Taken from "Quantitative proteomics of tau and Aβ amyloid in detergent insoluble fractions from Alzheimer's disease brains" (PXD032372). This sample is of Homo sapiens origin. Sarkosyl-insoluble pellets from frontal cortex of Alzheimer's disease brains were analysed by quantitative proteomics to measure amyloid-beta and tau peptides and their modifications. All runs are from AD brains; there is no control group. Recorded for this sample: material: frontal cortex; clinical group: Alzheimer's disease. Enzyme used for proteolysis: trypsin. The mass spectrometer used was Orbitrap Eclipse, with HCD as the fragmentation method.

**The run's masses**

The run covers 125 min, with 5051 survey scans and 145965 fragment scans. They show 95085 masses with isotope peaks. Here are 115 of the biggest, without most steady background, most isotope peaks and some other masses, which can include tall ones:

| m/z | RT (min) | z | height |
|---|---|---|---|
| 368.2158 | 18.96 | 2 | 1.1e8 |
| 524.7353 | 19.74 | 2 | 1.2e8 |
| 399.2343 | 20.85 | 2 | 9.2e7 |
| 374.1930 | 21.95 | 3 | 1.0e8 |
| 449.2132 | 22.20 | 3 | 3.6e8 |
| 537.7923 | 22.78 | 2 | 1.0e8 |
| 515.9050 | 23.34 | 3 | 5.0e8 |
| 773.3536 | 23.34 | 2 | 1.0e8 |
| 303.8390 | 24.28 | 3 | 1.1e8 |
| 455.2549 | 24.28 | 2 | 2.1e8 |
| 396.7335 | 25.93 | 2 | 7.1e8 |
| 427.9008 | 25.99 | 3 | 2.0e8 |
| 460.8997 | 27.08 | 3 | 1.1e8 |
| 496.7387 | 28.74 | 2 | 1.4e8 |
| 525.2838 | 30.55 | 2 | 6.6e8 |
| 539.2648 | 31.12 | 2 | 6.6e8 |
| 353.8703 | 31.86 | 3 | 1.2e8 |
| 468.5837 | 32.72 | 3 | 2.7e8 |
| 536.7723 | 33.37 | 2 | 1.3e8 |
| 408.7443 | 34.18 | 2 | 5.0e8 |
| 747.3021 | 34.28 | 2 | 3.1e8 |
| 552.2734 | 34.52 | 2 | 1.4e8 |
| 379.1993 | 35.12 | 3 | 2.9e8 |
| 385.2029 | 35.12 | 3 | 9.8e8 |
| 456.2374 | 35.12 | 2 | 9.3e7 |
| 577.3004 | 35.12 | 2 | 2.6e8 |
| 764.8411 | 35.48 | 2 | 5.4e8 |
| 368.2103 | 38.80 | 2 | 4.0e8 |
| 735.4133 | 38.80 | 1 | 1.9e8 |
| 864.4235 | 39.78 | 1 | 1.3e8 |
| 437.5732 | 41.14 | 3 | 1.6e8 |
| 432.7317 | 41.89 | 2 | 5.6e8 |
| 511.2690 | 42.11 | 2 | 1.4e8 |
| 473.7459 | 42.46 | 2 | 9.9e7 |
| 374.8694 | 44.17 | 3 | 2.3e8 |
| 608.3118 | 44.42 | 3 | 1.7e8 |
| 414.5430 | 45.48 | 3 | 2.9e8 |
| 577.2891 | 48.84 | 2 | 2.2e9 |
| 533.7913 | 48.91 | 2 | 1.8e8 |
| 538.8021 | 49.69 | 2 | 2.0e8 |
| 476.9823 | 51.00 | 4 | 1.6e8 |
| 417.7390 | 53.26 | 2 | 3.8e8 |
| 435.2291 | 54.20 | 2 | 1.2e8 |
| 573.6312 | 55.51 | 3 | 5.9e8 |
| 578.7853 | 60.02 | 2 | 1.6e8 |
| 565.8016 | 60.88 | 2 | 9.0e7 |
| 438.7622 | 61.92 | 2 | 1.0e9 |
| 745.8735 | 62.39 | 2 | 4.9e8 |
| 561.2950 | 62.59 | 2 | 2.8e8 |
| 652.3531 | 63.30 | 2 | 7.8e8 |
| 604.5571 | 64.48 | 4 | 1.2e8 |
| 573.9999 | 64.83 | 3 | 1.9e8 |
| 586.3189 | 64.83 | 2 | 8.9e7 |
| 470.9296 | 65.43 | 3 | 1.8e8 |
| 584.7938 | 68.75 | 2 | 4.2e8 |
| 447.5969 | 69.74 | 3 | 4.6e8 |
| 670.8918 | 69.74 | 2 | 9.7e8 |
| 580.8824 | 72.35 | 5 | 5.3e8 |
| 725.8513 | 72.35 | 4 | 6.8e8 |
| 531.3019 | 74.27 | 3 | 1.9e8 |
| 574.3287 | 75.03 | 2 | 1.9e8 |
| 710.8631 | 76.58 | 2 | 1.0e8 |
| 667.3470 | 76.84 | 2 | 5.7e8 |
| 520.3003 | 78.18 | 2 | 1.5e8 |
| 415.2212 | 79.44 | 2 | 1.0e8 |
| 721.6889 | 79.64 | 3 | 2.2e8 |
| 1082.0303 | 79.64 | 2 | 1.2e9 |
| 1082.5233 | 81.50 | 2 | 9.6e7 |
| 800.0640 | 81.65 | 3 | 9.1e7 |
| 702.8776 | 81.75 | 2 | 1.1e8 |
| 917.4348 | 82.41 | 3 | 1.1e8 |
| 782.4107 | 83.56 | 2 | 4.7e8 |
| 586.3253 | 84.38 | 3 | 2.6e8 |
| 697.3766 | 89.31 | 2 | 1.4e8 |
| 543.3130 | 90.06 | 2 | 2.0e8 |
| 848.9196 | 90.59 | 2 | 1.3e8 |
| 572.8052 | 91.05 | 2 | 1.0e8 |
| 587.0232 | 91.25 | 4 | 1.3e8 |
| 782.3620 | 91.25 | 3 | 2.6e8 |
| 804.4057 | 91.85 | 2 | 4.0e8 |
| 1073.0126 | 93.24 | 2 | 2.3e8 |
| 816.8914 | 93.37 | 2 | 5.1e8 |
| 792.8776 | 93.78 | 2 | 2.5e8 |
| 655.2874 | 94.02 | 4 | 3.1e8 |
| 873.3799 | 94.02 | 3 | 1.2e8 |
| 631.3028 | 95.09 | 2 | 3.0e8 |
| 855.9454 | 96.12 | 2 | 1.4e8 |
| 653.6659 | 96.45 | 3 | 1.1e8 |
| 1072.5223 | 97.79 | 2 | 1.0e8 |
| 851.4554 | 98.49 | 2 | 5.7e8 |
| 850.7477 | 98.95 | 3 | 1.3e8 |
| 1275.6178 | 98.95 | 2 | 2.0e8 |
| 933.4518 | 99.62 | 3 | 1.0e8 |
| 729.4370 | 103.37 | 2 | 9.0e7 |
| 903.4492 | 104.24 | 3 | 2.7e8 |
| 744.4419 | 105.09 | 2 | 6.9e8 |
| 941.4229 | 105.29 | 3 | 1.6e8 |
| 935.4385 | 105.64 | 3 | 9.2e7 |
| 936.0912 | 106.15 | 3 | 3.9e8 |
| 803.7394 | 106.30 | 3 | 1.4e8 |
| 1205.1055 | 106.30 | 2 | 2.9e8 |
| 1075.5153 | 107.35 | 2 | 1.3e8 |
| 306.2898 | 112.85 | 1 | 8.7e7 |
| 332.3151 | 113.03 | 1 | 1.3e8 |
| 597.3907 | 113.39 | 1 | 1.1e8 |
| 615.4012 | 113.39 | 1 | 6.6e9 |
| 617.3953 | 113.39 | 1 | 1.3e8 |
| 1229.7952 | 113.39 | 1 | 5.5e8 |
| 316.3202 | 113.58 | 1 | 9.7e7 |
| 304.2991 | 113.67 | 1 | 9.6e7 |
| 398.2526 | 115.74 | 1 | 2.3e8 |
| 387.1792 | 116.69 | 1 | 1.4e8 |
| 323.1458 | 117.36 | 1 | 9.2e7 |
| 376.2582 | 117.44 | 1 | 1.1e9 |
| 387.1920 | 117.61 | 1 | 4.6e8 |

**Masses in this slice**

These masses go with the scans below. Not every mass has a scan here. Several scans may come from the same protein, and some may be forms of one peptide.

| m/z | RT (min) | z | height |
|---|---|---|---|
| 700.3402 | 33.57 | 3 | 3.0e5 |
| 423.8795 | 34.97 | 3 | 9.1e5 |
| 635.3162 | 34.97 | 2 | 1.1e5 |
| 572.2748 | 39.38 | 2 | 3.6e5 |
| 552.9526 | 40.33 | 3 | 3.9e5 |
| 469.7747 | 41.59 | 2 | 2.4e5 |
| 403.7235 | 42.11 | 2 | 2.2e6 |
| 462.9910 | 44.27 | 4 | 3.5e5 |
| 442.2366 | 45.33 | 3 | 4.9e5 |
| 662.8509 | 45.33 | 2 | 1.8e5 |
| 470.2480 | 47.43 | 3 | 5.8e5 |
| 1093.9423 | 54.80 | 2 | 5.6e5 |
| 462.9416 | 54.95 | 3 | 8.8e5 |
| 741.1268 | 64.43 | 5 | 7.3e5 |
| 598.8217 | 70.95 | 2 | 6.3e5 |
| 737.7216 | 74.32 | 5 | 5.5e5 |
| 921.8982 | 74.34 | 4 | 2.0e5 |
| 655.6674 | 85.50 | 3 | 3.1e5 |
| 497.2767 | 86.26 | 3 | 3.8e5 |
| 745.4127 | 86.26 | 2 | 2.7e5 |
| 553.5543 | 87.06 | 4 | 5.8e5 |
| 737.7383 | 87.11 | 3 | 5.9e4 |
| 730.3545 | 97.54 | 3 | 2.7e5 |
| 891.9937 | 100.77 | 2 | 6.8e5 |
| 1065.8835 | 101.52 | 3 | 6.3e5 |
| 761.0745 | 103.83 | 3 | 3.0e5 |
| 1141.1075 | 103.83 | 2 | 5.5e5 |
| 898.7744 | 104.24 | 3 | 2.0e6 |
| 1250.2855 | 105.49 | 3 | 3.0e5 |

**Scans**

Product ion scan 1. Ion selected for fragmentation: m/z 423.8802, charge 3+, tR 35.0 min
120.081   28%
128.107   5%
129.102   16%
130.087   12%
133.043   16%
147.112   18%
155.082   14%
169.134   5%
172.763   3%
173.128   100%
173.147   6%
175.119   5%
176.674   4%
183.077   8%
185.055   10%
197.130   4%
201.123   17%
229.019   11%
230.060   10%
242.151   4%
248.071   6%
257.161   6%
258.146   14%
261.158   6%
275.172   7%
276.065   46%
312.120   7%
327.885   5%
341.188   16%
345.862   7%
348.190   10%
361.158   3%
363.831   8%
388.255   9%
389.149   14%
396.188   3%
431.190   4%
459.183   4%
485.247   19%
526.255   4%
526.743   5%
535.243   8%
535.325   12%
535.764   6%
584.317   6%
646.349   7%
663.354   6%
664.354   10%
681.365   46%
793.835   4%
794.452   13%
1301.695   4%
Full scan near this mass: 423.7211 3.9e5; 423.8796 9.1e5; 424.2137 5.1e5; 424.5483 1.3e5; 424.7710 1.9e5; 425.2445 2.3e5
Fragment assignments: y1 = 147.11 | y2 = 261.16 | y3 = 348.19 | y4 = 485.25 | y5 = 584.32 | y6 = 681.37 | y6 2+ = 341.19 | y7 = 794.45 | b2 = 201.12 | b3 = 361.16 | y1-H2O = 129.10 | y1-NH3 = 130.09 | y6-H2O = 663.35 | y6-NH3 = 664.35 | y9-H2O 2+ = 526.26 | y9-NH3 2+ = 526.74 | a2 = 173.13 | internal PV-CO = 169.13 | internal PV = 197.13 | internal C[Carbamidomethyl]D-CO = 248.07 | internal C[Carbamidomethyl]D = 276.07 | internal IC[Carbamidomethyl]D = 389.15 | immonium C(cam) = 133.04
Ranked matches:
1. SIC[Carbamidomethyl]DLPVHSNK: secure, 99%

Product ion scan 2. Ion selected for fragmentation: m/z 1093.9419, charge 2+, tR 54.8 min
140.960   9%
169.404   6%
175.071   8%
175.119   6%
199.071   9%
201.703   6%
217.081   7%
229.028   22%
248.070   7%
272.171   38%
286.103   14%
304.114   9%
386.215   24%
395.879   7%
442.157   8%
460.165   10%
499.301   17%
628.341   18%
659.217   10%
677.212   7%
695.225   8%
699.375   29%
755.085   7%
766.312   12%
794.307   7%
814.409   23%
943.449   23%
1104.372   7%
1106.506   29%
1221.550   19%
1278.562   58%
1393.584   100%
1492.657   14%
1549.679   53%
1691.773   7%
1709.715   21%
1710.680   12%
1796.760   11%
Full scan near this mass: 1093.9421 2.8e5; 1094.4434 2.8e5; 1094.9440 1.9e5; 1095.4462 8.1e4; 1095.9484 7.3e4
Fragment assignments: y1 = 175.12 | y2 = 272.17 | y3 = 386.22 | y4 = 499.30 | y5 = 628.34 | y6 = 699.38 | y7 = 814.41 | y8 = 943.45 | y9 = 1106.51 | y10 = 1221.55 | y11 = 1278.56 | y12 = 1393.58 | y13 = 1492.66 | y14 = 1549.68 | y15 = 1709.72 | y16 = 1796.76 | b2 = 175.07 | b3 = 304.11 | b7 = 695.23 | b8 = 794.31 | b3-H2O = 286.10 | b5-H2O = 460.17 | b7-H2O = 677.21 | internal SE-H2O = 199.07 | internal SE = 217.08 | internal SC[Carbamidomethyl] = 248.07
Ranked matches:
1. SSESSC[Carbamidomethyl]GVDGDYEDAELNPR: secure, 99%

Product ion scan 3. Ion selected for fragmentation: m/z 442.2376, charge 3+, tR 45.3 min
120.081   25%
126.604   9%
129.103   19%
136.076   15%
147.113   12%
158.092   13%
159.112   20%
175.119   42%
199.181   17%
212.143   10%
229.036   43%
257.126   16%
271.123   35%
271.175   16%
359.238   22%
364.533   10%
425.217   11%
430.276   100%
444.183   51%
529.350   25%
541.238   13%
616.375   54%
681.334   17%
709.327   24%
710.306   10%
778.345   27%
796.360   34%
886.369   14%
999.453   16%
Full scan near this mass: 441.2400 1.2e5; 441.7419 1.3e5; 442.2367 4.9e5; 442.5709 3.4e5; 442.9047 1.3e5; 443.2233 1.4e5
Fragment assignments: y1 = 175.12 | y3 = 359.24 | y4 = 430.28 | y5 = 529.35 | y6 = 616.38 | b4 = 444.18 | b5 = 541.24 | b5 2+ = 271.12 | b7 = 709.33 | b8 = 796.36 | y1-NH3 = 158.09 | y2-NH3 = 271.18 | b8-H2O = 778.35 | a7 = 681.33
Ranked matches:
1. DDRGPPASVAALR: secure, 99%

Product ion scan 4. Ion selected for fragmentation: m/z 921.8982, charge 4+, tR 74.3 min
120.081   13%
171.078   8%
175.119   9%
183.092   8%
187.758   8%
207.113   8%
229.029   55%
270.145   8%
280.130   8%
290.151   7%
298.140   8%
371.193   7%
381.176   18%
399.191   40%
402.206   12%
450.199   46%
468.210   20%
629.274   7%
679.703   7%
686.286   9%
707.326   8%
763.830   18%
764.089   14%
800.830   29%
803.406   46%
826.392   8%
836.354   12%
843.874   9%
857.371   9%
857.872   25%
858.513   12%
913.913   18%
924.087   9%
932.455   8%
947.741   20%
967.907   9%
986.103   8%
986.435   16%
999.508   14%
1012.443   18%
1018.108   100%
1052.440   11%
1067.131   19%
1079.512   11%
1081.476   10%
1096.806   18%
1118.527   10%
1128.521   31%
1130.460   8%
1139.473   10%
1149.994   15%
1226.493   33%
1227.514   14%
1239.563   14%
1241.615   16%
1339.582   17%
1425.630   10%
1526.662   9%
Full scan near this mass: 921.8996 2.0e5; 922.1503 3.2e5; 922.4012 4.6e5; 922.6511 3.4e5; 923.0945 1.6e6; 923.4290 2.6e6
Fragment assignments: y1 = 175.12 | y2 = 290.15 | y5 = 707.33 | y6 = 836.35 | y8 = 1052.44 | y9 = 1139.47 | y10 = 1226.49 | y11 = 1339.58 | y16 2+ = 967.91 | y18 2+ = 1081.48 | y19 2+ = 1149.99 | y26 2+ = 1526.66 | y26 3+ = 1018.11 | y27 3+ = 1067.13 | b3 = 298.14 | b4 = 399.19 | b3-H2O = 280.13 | b4-H2O = 381.18 | b5-H2O = 468.21 | a2 = 171.08 | a3 = 270.15 | a4 = 371.19 | immonium F = 120.08
Ranked matches:
1. [Gln->pyro-Glu]-QSVTSFPDADAFHHQVHDDDLLSSSEEEC[Carbamidomethyl]KDR: probable, 90%

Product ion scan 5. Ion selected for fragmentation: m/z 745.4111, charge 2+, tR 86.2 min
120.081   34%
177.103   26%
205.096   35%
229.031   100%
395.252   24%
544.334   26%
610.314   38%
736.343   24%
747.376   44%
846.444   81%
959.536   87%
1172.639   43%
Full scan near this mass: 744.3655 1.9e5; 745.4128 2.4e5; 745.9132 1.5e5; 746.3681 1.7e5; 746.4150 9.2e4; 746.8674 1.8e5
Fragment assignments: y6 = 610.31 | y7 = 747.38 | y8 = 846.44 | y9 = 959.54 | y11 = 1172.64 | b2 = 205.10 | a2 = 177.10 | immonium F = 120.08
Ranked matches:
1. GFLNVIVHSATGFK: probable, 90%

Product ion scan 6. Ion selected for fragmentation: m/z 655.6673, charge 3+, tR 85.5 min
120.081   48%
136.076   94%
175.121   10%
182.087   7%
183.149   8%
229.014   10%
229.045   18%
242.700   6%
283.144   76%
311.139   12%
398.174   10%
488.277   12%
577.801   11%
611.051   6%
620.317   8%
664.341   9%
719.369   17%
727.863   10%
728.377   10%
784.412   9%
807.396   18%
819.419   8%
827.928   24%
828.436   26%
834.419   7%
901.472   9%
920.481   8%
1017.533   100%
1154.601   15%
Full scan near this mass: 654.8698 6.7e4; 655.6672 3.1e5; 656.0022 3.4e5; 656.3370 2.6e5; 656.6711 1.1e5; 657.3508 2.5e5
Fragment assignments: y1 = 175.12 | y4 = 488.28 | y7 = 807.40 | y8 = 920.48 | y9 = 1017.53 | y10 = 1154.60 | y10 2+ = 577.80 | y13 2+ = 727.86 | y14 2+ = 784.41 | y15 2+ = 827.93 | y16 2+ = 901.47 | b2 = 311.14 | b3 = 398.17 | y13-NH3 2+ = 719.37 | y15-NH3 2+ = 819.42 | a2 = 283.14 | immonium F = 120.08 | immonium Y = 136.08 | y15 2+ M+1 = 828.44
Ranked matches:
1. YFSLQATHPLGFDDVVR: secure, 99%

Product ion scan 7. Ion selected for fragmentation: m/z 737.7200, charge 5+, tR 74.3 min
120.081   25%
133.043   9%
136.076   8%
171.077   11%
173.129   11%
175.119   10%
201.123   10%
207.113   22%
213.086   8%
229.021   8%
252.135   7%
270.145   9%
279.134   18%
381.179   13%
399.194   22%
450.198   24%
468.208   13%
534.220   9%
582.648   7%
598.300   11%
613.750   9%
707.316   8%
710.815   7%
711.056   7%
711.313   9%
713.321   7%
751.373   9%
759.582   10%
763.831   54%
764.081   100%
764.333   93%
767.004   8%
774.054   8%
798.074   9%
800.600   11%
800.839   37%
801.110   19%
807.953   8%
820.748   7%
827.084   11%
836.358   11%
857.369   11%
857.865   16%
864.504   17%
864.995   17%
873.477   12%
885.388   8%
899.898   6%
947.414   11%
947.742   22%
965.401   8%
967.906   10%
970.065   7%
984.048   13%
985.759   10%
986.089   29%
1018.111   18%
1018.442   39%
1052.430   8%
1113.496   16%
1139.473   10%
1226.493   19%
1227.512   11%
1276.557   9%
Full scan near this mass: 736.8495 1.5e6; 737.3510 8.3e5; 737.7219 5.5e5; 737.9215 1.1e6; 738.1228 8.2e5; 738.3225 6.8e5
Same neutral mass as scan 4, in a different charge state and at about the same time. Shared peaks include that scan's y1, y5, y6, y8, y9, y10, y16 2+ and y26 3+.
Fragment assignments: y1 = 175.12 | y5 = 707.32 | y6 = 836.36 | y7 = 965.40 | y8 = 1052.43 | y9 = 1139.47 | y10 = 1226.49 | y10 2+ = 613.75 | y16 2+ = 967.91 | y19 3+ = 767.00 | y22 3+ = 885.39 | y24 3+ = 947.41 | y25 3+ = 985.76 | y26 3+ = 1018.11 | b4 = 399.19 | b4-H2O = 381.18 | b5-H2O = 468.21 | b7-NH3 = 713.32 | a2 = 171.08 | a3 = 270.15 | immonium F = 120.08 | immonium C(cam) = 133.04 | y24 3+ M+1 = 947.74 | y25 3+ M+1 = 986.09 | y26 3+ M+1 = 1018.44
Ranked matches:
1. [Gln->pyro-Glu]-QSVTSFPDADAFHHQVHDDDLLSSSEEEC[Carbamidomethyl]KDR: probable, 90%

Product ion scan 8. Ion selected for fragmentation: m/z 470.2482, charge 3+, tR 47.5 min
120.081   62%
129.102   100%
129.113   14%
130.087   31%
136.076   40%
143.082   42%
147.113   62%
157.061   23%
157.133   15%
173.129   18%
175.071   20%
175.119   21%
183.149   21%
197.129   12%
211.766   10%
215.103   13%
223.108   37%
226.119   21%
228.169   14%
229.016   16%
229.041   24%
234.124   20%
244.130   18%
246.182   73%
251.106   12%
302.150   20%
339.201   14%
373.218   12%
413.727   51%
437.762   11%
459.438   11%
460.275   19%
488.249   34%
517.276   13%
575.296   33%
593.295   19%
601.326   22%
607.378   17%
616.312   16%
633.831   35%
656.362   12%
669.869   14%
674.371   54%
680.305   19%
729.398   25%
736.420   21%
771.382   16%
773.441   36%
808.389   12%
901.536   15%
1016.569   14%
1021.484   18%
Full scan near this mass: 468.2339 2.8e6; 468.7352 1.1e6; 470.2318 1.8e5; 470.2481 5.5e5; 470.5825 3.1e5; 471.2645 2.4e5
Fragment assignments: y1 = 147.11 | y2 = 246.18 | y4 = 460.28 | y5 = 575.30 | y6 = 674.37 | y7 = 773.44 | y8 = 901.54 | y9 = 1016.57 | y11 2+ = 633.83 | b2 = 143.08 | y1-H2O = 129.10 | y1-NH3 = 130.09 | y2-H2O = 228.17 | y6-H2O = 656.36 | immonium Y = 136.08
Ranked matches:
1. AASYDKVVDVDVK: secure, 99%

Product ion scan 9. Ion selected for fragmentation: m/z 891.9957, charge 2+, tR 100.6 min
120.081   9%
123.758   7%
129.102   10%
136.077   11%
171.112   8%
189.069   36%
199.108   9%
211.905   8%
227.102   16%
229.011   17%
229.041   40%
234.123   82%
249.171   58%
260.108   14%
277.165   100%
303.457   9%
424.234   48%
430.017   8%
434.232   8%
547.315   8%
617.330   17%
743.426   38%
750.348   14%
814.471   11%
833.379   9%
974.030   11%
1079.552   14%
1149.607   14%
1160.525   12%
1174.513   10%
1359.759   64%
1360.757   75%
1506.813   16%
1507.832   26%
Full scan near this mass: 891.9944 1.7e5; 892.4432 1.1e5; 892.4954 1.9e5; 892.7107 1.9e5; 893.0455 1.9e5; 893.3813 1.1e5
Fragment assignments: nothing assigned
Ranked matches: no peptide assigned

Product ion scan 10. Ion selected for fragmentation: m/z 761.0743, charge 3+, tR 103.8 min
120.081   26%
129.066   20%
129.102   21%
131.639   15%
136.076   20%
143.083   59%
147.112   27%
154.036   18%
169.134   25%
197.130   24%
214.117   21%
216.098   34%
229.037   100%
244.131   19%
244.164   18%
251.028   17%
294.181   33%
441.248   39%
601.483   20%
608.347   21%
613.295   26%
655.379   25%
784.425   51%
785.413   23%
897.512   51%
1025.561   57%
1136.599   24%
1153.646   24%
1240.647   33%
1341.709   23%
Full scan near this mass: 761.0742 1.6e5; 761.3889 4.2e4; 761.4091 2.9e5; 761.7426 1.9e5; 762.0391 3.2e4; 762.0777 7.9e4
Fragment assignments: y1 = 147.11 | y2 = 294.18 | y3 = 441.25 | y5 = 655.38 | y6 = 784.43 | y7 = 897.51 | y8 = 1025.56 | y9 = 1153.65 | y10 = 1240.65 | y11 = 1341.71 | b2 = 143.08 | b3 = 214.12 | y1-H2O = 129.10 | y9-NH3 = 1136.60 | b7-H2O = 613.30 | internal PV-CO = 169.13 | internal PV = 197.13 | internal SQ = 216.10 | immonium F = 120.08
Ranked matches:
1. AAATTSQPVLTSQQIETIFFK: secure, 99%

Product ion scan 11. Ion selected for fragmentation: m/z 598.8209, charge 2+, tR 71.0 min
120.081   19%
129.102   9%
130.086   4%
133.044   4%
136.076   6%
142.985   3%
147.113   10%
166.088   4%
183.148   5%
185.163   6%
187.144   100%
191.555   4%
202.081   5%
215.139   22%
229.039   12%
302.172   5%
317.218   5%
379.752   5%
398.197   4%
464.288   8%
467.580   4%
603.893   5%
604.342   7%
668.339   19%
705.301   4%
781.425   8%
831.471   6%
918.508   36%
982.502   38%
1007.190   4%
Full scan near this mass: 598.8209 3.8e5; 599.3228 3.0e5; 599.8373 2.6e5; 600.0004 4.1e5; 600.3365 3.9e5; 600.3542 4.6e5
Fragment assignments: y1 = 147.11 | y3 = 317.22 | y4 = 464.29 | y6 = 668.34 | y7 = 781.43 | y9 = 982.50 | b2 = 215.14 | b3 = 302.17 | y1-H2O = 129.10 | y1-NH3 = 130.09 | y6-CH4SO = 604.34 | y8-CH4SO = 831.47 | y9-CH4SO = 918.51 | b4-H2O = 398.20 | a2 = 187.14 | internal SN = 202.08 | immonium F = 120.08
Ranked matches:
1. TISNLGM[Oxidation]FGIK: secure, 99%

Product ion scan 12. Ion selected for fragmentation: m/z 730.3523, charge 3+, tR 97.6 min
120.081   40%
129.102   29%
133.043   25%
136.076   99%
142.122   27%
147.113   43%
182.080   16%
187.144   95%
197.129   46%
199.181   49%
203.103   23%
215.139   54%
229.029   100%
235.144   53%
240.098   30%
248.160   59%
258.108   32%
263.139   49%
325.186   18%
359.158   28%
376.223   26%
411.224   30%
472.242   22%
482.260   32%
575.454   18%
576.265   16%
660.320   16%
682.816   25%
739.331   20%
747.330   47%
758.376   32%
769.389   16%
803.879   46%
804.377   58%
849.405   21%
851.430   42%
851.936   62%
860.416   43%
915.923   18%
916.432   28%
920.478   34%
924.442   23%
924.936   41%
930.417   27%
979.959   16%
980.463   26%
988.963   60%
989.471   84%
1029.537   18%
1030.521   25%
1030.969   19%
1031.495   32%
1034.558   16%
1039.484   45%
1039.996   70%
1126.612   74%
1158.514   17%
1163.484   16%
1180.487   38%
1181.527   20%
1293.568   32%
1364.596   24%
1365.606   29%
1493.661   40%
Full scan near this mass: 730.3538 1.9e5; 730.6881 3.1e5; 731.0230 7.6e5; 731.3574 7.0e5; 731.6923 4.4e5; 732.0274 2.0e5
Fragment assignments: y1 = 147.11 | y3 = 411.22 | y4 2+ = 263.14 | y13 2+ = 758.38 | y17 2+ = 980.46 | y18 2+ = 1030.97 | y1-H2O = 129.10 | b8-H2O = 916.43 | immonium Y = 136.08
Ranked matches:
1. KTSEDIM[Oxidation]LVYPAGDQNTYK: outside chance, 20%
2. EQIDNLATELC[Carbamidomethyl]RINEDQK: outside chance, 5%
More than one peptide fits the precursor and some of the fragments.

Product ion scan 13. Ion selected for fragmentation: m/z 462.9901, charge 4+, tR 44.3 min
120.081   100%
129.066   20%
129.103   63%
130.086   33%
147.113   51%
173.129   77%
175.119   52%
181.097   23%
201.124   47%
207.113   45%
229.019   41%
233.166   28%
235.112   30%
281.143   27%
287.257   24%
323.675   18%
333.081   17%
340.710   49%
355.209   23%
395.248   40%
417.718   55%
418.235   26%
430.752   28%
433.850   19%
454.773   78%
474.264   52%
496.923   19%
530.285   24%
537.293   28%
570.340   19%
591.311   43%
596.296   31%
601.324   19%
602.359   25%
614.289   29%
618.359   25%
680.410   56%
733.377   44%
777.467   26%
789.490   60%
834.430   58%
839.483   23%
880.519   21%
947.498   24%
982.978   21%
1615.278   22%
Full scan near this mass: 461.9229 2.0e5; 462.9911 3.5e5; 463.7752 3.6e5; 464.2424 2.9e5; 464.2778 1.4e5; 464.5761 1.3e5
Fragment assignments: y1 = 175.12 | y3 = 418.24 | y5 = 618.36 | y6 = 733.38 | y7 = 834.43 | y7 2+ = 417.72 | y8 = 947.50 | y8 2+ = 474.26 | y10 2+ = 591.31 | y5-NH3 = 601.32 | immonium F = 120.08
Ranked matches:
1. KHETTASFLTDSLDKR: probable, 90%

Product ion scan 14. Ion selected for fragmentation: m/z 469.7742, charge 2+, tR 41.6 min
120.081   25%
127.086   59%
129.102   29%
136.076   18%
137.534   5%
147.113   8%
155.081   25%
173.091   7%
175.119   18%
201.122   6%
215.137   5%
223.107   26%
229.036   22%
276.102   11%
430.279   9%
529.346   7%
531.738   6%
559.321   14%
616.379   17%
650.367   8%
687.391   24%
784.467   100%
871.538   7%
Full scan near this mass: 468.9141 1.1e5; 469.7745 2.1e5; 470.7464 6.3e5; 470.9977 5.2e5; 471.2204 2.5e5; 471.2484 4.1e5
Relative to scan 3, this peptide measures about 386.16 Da lighter. The peaks in common include scan 3's y1, y4, y5 and y6. Moved by the same mass: scan 3's b5 to 155.08 (b2 here).
Fragment assignments: y1 = 175.12 | y4 = 430.28 | y5 = 529.35 | y6 = 616.38 | y8 = 784.47 | b2 = 155.08 | a2 = 127.09
Ranked matches:
1. GPPASVAALR: secure, 99%

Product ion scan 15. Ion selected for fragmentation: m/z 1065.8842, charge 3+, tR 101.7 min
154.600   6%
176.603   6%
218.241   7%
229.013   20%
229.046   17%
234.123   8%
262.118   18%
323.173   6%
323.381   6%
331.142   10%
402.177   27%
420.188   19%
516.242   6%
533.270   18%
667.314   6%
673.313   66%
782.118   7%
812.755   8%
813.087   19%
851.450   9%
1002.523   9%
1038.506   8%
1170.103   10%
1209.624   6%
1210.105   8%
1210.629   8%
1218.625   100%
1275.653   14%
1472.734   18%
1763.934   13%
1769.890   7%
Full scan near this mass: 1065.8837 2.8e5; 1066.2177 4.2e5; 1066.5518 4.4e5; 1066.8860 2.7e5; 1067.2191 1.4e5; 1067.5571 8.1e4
Fragment assignments: y6 = 673.31 | y14 = 1472.73 | y22 2+ = 1170.10 | y23 2+ = 1218.63 | y24 2+ = 1275.65 | b2 = 262.12 | b4 = 420.19 | b5 = 533.27 | y23-H2O 2+ = 1209.62 | y23-NH3 2+ = 1210.11 | b3-H2O = 331.14 | b4-H2O = 402.18 | b5-NH3 = 516.24 | b17-NH3 = 1763.93 | a2 = 234.12 | internal PPQ = 323.17
Ranked matches:
1. NFSAIINPPQAC[Carbamidomethyl]ILAIGASEDKLVPADNEK: probable, 90%

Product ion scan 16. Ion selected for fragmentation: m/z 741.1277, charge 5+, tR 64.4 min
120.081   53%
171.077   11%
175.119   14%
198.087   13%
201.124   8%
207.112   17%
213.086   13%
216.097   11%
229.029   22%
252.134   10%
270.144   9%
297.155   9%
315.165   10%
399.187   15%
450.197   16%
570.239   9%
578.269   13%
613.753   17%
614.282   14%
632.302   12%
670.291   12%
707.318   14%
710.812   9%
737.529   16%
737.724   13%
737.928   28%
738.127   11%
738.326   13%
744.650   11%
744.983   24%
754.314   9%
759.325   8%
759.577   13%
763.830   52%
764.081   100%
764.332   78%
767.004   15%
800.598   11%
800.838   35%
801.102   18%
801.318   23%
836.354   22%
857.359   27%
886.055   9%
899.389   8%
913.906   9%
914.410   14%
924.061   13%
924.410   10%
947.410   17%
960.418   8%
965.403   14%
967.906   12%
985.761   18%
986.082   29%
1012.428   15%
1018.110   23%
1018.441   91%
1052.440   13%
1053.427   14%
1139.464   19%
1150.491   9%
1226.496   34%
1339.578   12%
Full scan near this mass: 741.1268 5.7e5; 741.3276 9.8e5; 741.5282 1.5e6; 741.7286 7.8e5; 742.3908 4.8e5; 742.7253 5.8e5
Relative to scan 4, this peptide measures about 17.04 Da heavier. Shared peaks include scan 4's y5, y6, y8, y9, y10, y11, y16 2+ and y26 3+.
Fragment assignments: y1 = 175.12 | y4 = 578.27 | y5 = 707.32 | y6 = 836.35 | y7 = 965.40 | y8 = 1052.44 | y9 = 1139.46 | y9 2+ = 570.24 | y10 = 1226.50 | y10 2+ = 613.75 | y11 = 1339.58 | y11 2+ = 670.29 | y15 2+ = 899.39 | y16 2+ = 967.91 | y19 3+ = 767.00 | y24 3+ = 947.41 | y25 3+ = 985.76 | y26 3+ = 1018.11 | b2 = 216.10 | b3 = 315.17 | b2-H2O = 198.09 | b3-H2O = 297.16 | b4-NH3 = 399.19 | b6-H2O = 632.30 | prec-H2O 5+ = 737.53 | prec-NH3 5+ = 737.72 | immonium F = 120.08 | prec-NH3 5+ M+1 = 737.93 | prec-NH3 5+ M+2 = 738.13 | prec-NH3 5+ M+3 = 738.33
Ranked matches:
1. QSVTSFPDADAFHHQVHDDDLLSSSEEEC[Carbamidomethyl]KDR: secure, 99%

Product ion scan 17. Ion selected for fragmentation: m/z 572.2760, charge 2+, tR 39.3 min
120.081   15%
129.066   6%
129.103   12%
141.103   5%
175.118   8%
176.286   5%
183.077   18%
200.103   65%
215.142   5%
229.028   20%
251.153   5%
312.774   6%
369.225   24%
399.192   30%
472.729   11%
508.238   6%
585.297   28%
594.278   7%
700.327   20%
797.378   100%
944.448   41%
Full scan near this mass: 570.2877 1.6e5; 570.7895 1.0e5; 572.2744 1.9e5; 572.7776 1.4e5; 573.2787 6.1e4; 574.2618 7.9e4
Fragment assignments: y1 = 175.12 | y3 = 369.23 | y5 = 585.30 | y6 = 700.33 | y7 = 797.38 | y7 2+ = 399.19 | y8 = 944.45 | y8 2+ = 472.73 | b2 = 200.10 | b2-NH3 = 183.08 | immonium F = 120.08
Ranked matches:
1. AQFPDSEPPR: secure, 99%

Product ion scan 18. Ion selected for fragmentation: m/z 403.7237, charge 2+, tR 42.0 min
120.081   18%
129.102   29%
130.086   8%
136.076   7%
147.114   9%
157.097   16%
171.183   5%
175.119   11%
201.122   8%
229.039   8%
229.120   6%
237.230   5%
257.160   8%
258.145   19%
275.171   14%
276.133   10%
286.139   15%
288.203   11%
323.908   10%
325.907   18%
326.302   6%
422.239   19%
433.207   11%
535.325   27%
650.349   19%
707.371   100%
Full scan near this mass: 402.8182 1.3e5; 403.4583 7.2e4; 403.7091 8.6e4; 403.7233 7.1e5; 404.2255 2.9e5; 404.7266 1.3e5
Fragment assignments: y1 = 147.11 | y2 = 275.17 | y3 = 422.24 | y4 = 535.33 | y5 = 650.35 | y6 = 707.37 | b2 = 157.10 | y1-NH3 = 130.09 | y2-H2O = 257.16 | y2-NH3 = 258.15 | a2 = 129.10 | internal DL-CO = 201.12 | internal DL = 229.12 | internal FQ = 276.13 | internal GDL = 286.14 | internal GDLF = 433.21 | immonium F = 120.08
Ranked matches:
1. VGDLFQK: secure, 99%

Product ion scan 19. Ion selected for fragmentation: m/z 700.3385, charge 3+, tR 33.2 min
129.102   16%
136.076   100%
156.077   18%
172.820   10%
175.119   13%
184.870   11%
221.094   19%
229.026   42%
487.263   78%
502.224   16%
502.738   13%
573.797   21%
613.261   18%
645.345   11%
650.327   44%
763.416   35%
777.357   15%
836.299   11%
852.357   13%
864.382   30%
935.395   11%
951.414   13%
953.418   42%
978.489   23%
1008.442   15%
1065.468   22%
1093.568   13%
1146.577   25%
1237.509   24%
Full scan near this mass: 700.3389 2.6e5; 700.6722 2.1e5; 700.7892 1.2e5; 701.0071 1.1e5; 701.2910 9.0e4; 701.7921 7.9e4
Fragment assignments: y1 = 175.12 | y4 = 487.26 | y5 = 650.33 | y6 = 763.42 | y8 = 978.49 | y10 = 1146.58 | y10 2+ = 573.80 | b10 = 852.36 | b11 = 953.42 | b11-H2O = 935.40 | immonium Y = 136.08
Ranked matches:
1. KSGSSSSSSGTPASQLYPQSR: probable, 90%

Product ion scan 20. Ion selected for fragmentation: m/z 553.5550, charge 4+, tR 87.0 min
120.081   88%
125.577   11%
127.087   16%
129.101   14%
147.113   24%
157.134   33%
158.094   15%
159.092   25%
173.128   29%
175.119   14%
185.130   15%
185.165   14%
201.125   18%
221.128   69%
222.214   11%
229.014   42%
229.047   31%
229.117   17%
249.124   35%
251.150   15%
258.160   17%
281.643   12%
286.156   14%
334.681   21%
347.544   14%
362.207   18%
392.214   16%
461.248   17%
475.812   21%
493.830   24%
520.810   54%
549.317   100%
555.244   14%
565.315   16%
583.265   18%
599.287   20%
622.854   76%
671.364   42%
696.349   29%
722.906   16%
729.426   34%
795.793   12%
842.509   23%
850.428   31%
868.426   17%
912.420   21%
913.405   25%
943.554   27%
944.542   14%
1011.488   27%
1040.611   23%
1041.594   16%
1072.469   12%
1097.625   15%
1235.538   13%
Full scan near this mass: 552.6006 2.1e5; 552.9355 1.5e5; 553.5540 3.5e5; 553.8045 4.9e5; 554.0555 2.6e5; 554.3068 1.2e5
Fragment assignments: y1 = 147.11 | y6 = 729.43 | y7 = 842.51 | y8 = 943.55 | y9 = 1040.61 | y9 2+ = 520.81 | y9 3+ = 347.54 | y10 = 1097.63 | y10 2+ = 549.32 | y11 2+ = 622.85 | y13 2+ = 722.91 | b5 = 583.27 | b6 = 696.35 | b8 = 868.43 | y1-H2O = 129.10 | b8-H2O = 850.43 | internal LA-CO = 157.13 | internal SL-CO = 173.13 | internal LA = 185.13 | internal SL = 201.13 | internal LH = 251.15 | immonium F = 120.08
Ranked matches:
1. MSLHNLATVFGPTLLRPSEK: secure, 99%

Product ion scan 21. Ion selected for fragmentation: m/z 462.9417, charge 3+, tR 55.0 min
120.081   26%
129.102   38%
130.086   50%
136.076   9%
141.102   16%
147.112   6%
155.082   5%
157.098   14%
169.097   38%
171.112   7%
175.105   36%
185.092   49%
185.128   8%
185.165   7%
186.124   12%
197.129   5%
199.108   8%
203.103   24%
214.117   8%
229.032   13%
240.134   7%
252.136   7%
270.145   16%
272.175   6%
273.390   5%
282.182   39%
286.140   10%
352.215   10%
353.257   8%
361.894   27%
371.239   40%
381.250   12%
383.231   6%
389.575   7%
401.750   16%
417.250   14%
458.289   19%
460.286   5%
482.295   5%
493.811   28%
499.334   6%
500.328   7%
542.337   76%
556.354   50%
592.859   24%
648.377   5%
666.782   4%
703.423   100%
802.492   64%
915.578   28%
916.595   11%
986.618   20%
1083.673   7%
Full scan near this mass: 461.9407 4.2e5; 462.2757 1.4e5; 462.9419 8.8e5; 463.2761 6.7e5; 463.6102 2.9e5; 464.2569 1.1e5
Fragment assignments: y3 = 371.24 | y3 2+ = 186.12 | y4 = 499.33 | y5 = 556.35 | y6 = 703.42 | y6 2+ = 352.22 | y7 = 802.49 | y7 2+ = 401.75 | y8 = 915.58 | y8 2+ = 458.29 | y9 = 986.62 | y9 2+ = 493.81 | y10 = 1083.67 | y10 2+ = 542.34 | y10 3+ = 361.89 | y11 2+ = 592.86 | b2 = 203.10 | b2-H2O = 185.09 | b3-H2O = 286.14 | a2 = 175.11 | internal PA-CO = 141.10 | internal PA = 169.10 | internal TP-CO = 171.11 | internal AL = 185.13 | internal PV = 197.13 | internal TP = 199.11 | internal TPA-H2O = 252.14 | internal TPA = 270.15 | internal PAL = 282.18 | internal PALV = 381.25 | internal TPAL = 383.23 | internal LVFG = 417.25 | immonium F = 120.08
Ranked matches:
1. TTTPALVFGKPVR: secure, 99%

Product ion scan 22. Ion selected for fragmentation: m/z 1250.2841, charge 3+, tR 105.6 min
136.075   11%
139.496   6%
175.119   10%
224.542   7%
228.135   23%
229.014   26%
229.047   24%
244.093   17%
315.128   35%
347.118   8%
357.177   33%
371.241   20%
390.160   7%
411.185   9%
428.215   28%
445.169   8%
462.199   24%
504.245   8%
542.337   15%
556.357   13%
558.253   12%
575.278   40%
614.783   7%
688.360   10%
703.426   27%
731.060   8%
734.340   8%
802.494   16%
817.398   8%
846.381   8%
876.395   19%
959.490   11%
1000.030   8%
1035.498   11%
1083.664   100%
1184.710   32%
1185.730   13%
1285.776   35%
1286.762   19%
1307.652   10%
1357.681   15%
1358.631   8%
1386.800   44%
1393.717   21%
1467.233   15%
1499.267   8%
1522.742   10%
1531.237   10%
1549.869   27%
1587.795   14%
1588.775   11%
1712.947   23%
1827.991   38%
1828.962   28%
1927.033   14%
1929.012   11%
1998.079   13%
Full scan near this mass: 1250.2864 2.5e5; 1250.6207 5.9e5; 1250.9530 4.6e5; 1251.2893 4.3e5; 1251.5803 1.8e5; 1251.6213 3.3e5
Against scan 21, this peptide measures about 2362.03 Da heavier. The peaks in common include scan 21's y3, y5, y6, y7, y10 and y10 2+.
Fragment assignments: y1 = 175.12 | y3 = 371.24 | y5 = 556.36 | y6 = 703.43 | y7 = 802.49 | y10 = 1083.66 | y10 2+ = 542.34 | y11 = 1184.71 | y12 = 1285.78 | y13 = 1386.80 | y14 = 1549.87 | y15 = 1712.95 | y16 = 1827.99 | y17 = 1927.03 | y18 = 1998.08 | y25 2+ = 1357.68 | y28 2+ = 1531.24 | y29 2+ = 1587.80 | b2 = 228.14 | b3 = 357.18 | b4 = 428.22 | b5 = 575.28 | b6 = 688.36 | b7 = 817.40 | b9 = 1035.50 | y28-NH3 2+ = 1522.74 | b4-NH3 = 411.19 | b5-NH3 = 558.25 | internal NE = 244.09 | internal NEA = 315.13 | internal NEAF = 462.20 | immonium Y = 136.08
Ranked matches:
1. INEAFIEM[Oxidation]ATTEDAQAAVDYYTTTPALVFGKPVR: secure, 99%

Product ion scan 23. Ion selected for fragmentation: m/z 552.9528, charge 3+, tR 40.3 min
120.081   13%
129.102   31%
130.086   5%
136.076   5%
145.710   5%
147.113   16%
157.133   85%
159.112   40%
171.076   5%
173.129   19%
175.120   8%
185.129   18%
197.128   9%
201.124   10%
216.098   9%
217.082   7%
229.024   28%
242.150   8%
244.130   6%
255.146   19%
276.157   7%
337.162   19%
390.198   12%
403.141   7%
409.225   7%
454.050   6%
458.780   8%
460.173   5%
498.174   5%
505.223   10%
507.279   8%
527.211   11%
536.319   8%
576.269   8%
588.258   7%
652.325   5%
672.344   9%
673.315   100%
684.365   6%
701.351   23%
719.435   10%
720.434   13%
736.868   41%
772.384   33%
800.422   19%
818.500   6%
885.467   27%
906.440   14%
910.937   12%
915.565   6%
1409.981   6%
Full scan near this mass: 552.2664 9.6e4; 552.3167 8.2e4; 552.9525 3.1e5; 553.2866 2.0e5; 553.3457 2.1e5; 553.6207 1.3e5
Fragment assignments: y1 = 147.11 | y2 = 276.16 | y3 = 390.20 | y4 = 505.22 | y5 = 576.27 | y6 = 673.32 | y6 2+ = 337.16 | y9 2+ = 507.28 | y14 2+ = 736.87 | b2 = 185.13 | b3 = 242.15 | b8 = 772.38 | b9 = 885.47 | y1-H2O = 129.10 | y1-NH3 = 130.09 | a2 = 157.13 | internal VP = 197.13 | internal GAS = 216.10 | internal SE = 217.08 | internal DK = 244.13 | internal PADNE = 527.21
Ranked matches:
1. AIGASEDKLVPADNEK: secure, 99%

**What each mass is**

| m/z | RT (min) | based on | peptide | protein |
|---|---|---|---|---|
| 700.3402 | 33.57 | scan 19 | KSGSSSSSSGTPASQLYPQSR | KIF3B |
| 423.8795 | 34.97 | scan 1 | SIC[Carbamidomethyl]DLPVHSNK | MATR3 |
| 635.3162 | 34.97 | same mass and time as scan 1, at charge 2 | SIC[Carbamidomethyl]DLPVHSNK | MATR3 |
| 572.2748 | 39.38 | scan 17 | AQFPDSEPPR | BCR |
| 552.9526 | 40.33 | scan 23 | AIGASEDKLVPADNEK | DLAT |
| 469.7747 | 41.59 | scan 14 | GPPASVAALR | BCR |
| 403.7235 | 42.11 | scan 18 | VGDLFQK | BCR |
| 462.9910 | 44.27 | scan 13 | KHETTASFLTDSLDKR | AKAP10 |
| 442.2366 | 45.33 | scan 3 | DDRGPPASVAALR | BCR |
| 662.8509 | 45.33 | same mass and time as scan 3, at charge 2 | DDRGPPASVAALR | BCR |
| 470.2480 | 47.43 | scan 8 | AASYDKVVDVDVK | KIF3B |
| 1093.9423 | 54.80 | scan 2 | SSESSC[Carbamidomethyl]GVDGDYEDAELNPR | BCR |
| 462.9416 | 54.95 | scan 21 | TTTPALVFGKPVR | MATR3 |
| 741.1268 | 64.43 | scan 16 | QSVTSFPDADAFHHQVHDDDLLSSSEEEC[Carbamidomethyl]KDR | EMD |
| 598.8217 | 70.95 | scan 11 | TISNLGM[Oxidation]FGIK | DLAT |
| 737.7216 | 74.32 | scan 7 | [Gln->pyro-Glu]-QSVTSFPDADAFHHQVHDDDLLSSSEEEC[Carbamidomethyl]KDR | EMD |
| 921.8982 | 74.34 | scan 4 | [Gln->pyro-Glu]-QSVTSFPDADAFHHQVHDDDLLSSSEEEC[Carbamidomethyl]KDR | EMD |
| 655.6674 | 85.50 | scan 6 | YFSLQATHPLGFDDVVR | AKAP10 |
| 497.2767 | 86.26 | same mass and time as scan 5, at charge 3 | GFLNVIVHSATGFK | BCR |
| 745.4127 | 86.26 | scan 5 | GFLNVIVHSATGFK | BCR |
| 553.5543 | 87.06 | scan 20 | MSLHNLATVFGPTLLRPSEK | BCR |
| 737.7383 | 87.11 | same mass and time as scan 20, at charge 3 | MSLHNLATVFGPTLLRPSEK | BCR |
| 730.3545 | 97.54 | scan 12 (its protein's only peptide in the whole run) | KTSEDIM[Oxidation]LVYPAGDQNTYK (only a guess) | FSIP2, if the peptide is right (rests on one peptide) |
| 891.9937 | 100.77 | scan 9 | unknown | - |
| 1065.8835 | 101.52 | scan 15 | NFSAIINPPQAC[Carbamidomethyl]ILAIGASEDKLVPADNEK | DLAT |
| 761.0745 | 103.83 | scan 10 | AAATTSQPVLTSQQIETIFFK | BCR |
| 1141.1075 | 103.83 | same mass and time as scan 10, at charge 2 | AAATTSQPVLTSQQIETIFFK | BCR |
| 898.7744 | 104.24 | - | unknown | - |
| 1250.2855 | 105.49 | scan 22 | INEAFIEM[Oxidation]ATTEDAQAAVDYYTTTPALVFGKPVR | MATR3 |

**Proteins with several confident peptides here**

- Scans 1, 21 and 22: 3 peptides of Matrin-3 (MATR3, P43243). These scans cover residues 294-304 and 434-467 of its 847 residues.
- Scans 2, 3, 5, 10, 14, 17, 18 and 20: 8 peptides of Breakpoint cluster region protein (BCR, P11274). These scans cover residues 13-22, 143-155, 235-254, 529-549, 577-583, 911-924 and 1198-1217 of its 1271 residues.
- Scans 6 and 13: 2 peptides of A-kinase anchor protein 10, mitochondrial (AKAP10, O43572). These scans cover residues 191-206 and 442-458 of its 662 residues.
- Scans 8 and 19: 2 peptides of Kinesin-like protein KIF3B (KIF3B, O15066). These scans cover residues 25-37 and 722-742 of its 747 residues.
- Scans 11, 15 and 23: 3 peptides of Dihydrolipoyllysine-residue acetyltransferase component of pyruvate dehydrogenase complex, mitochondrial (DLAT, P10515). These scans cover residues 564-604 of its 647 residues.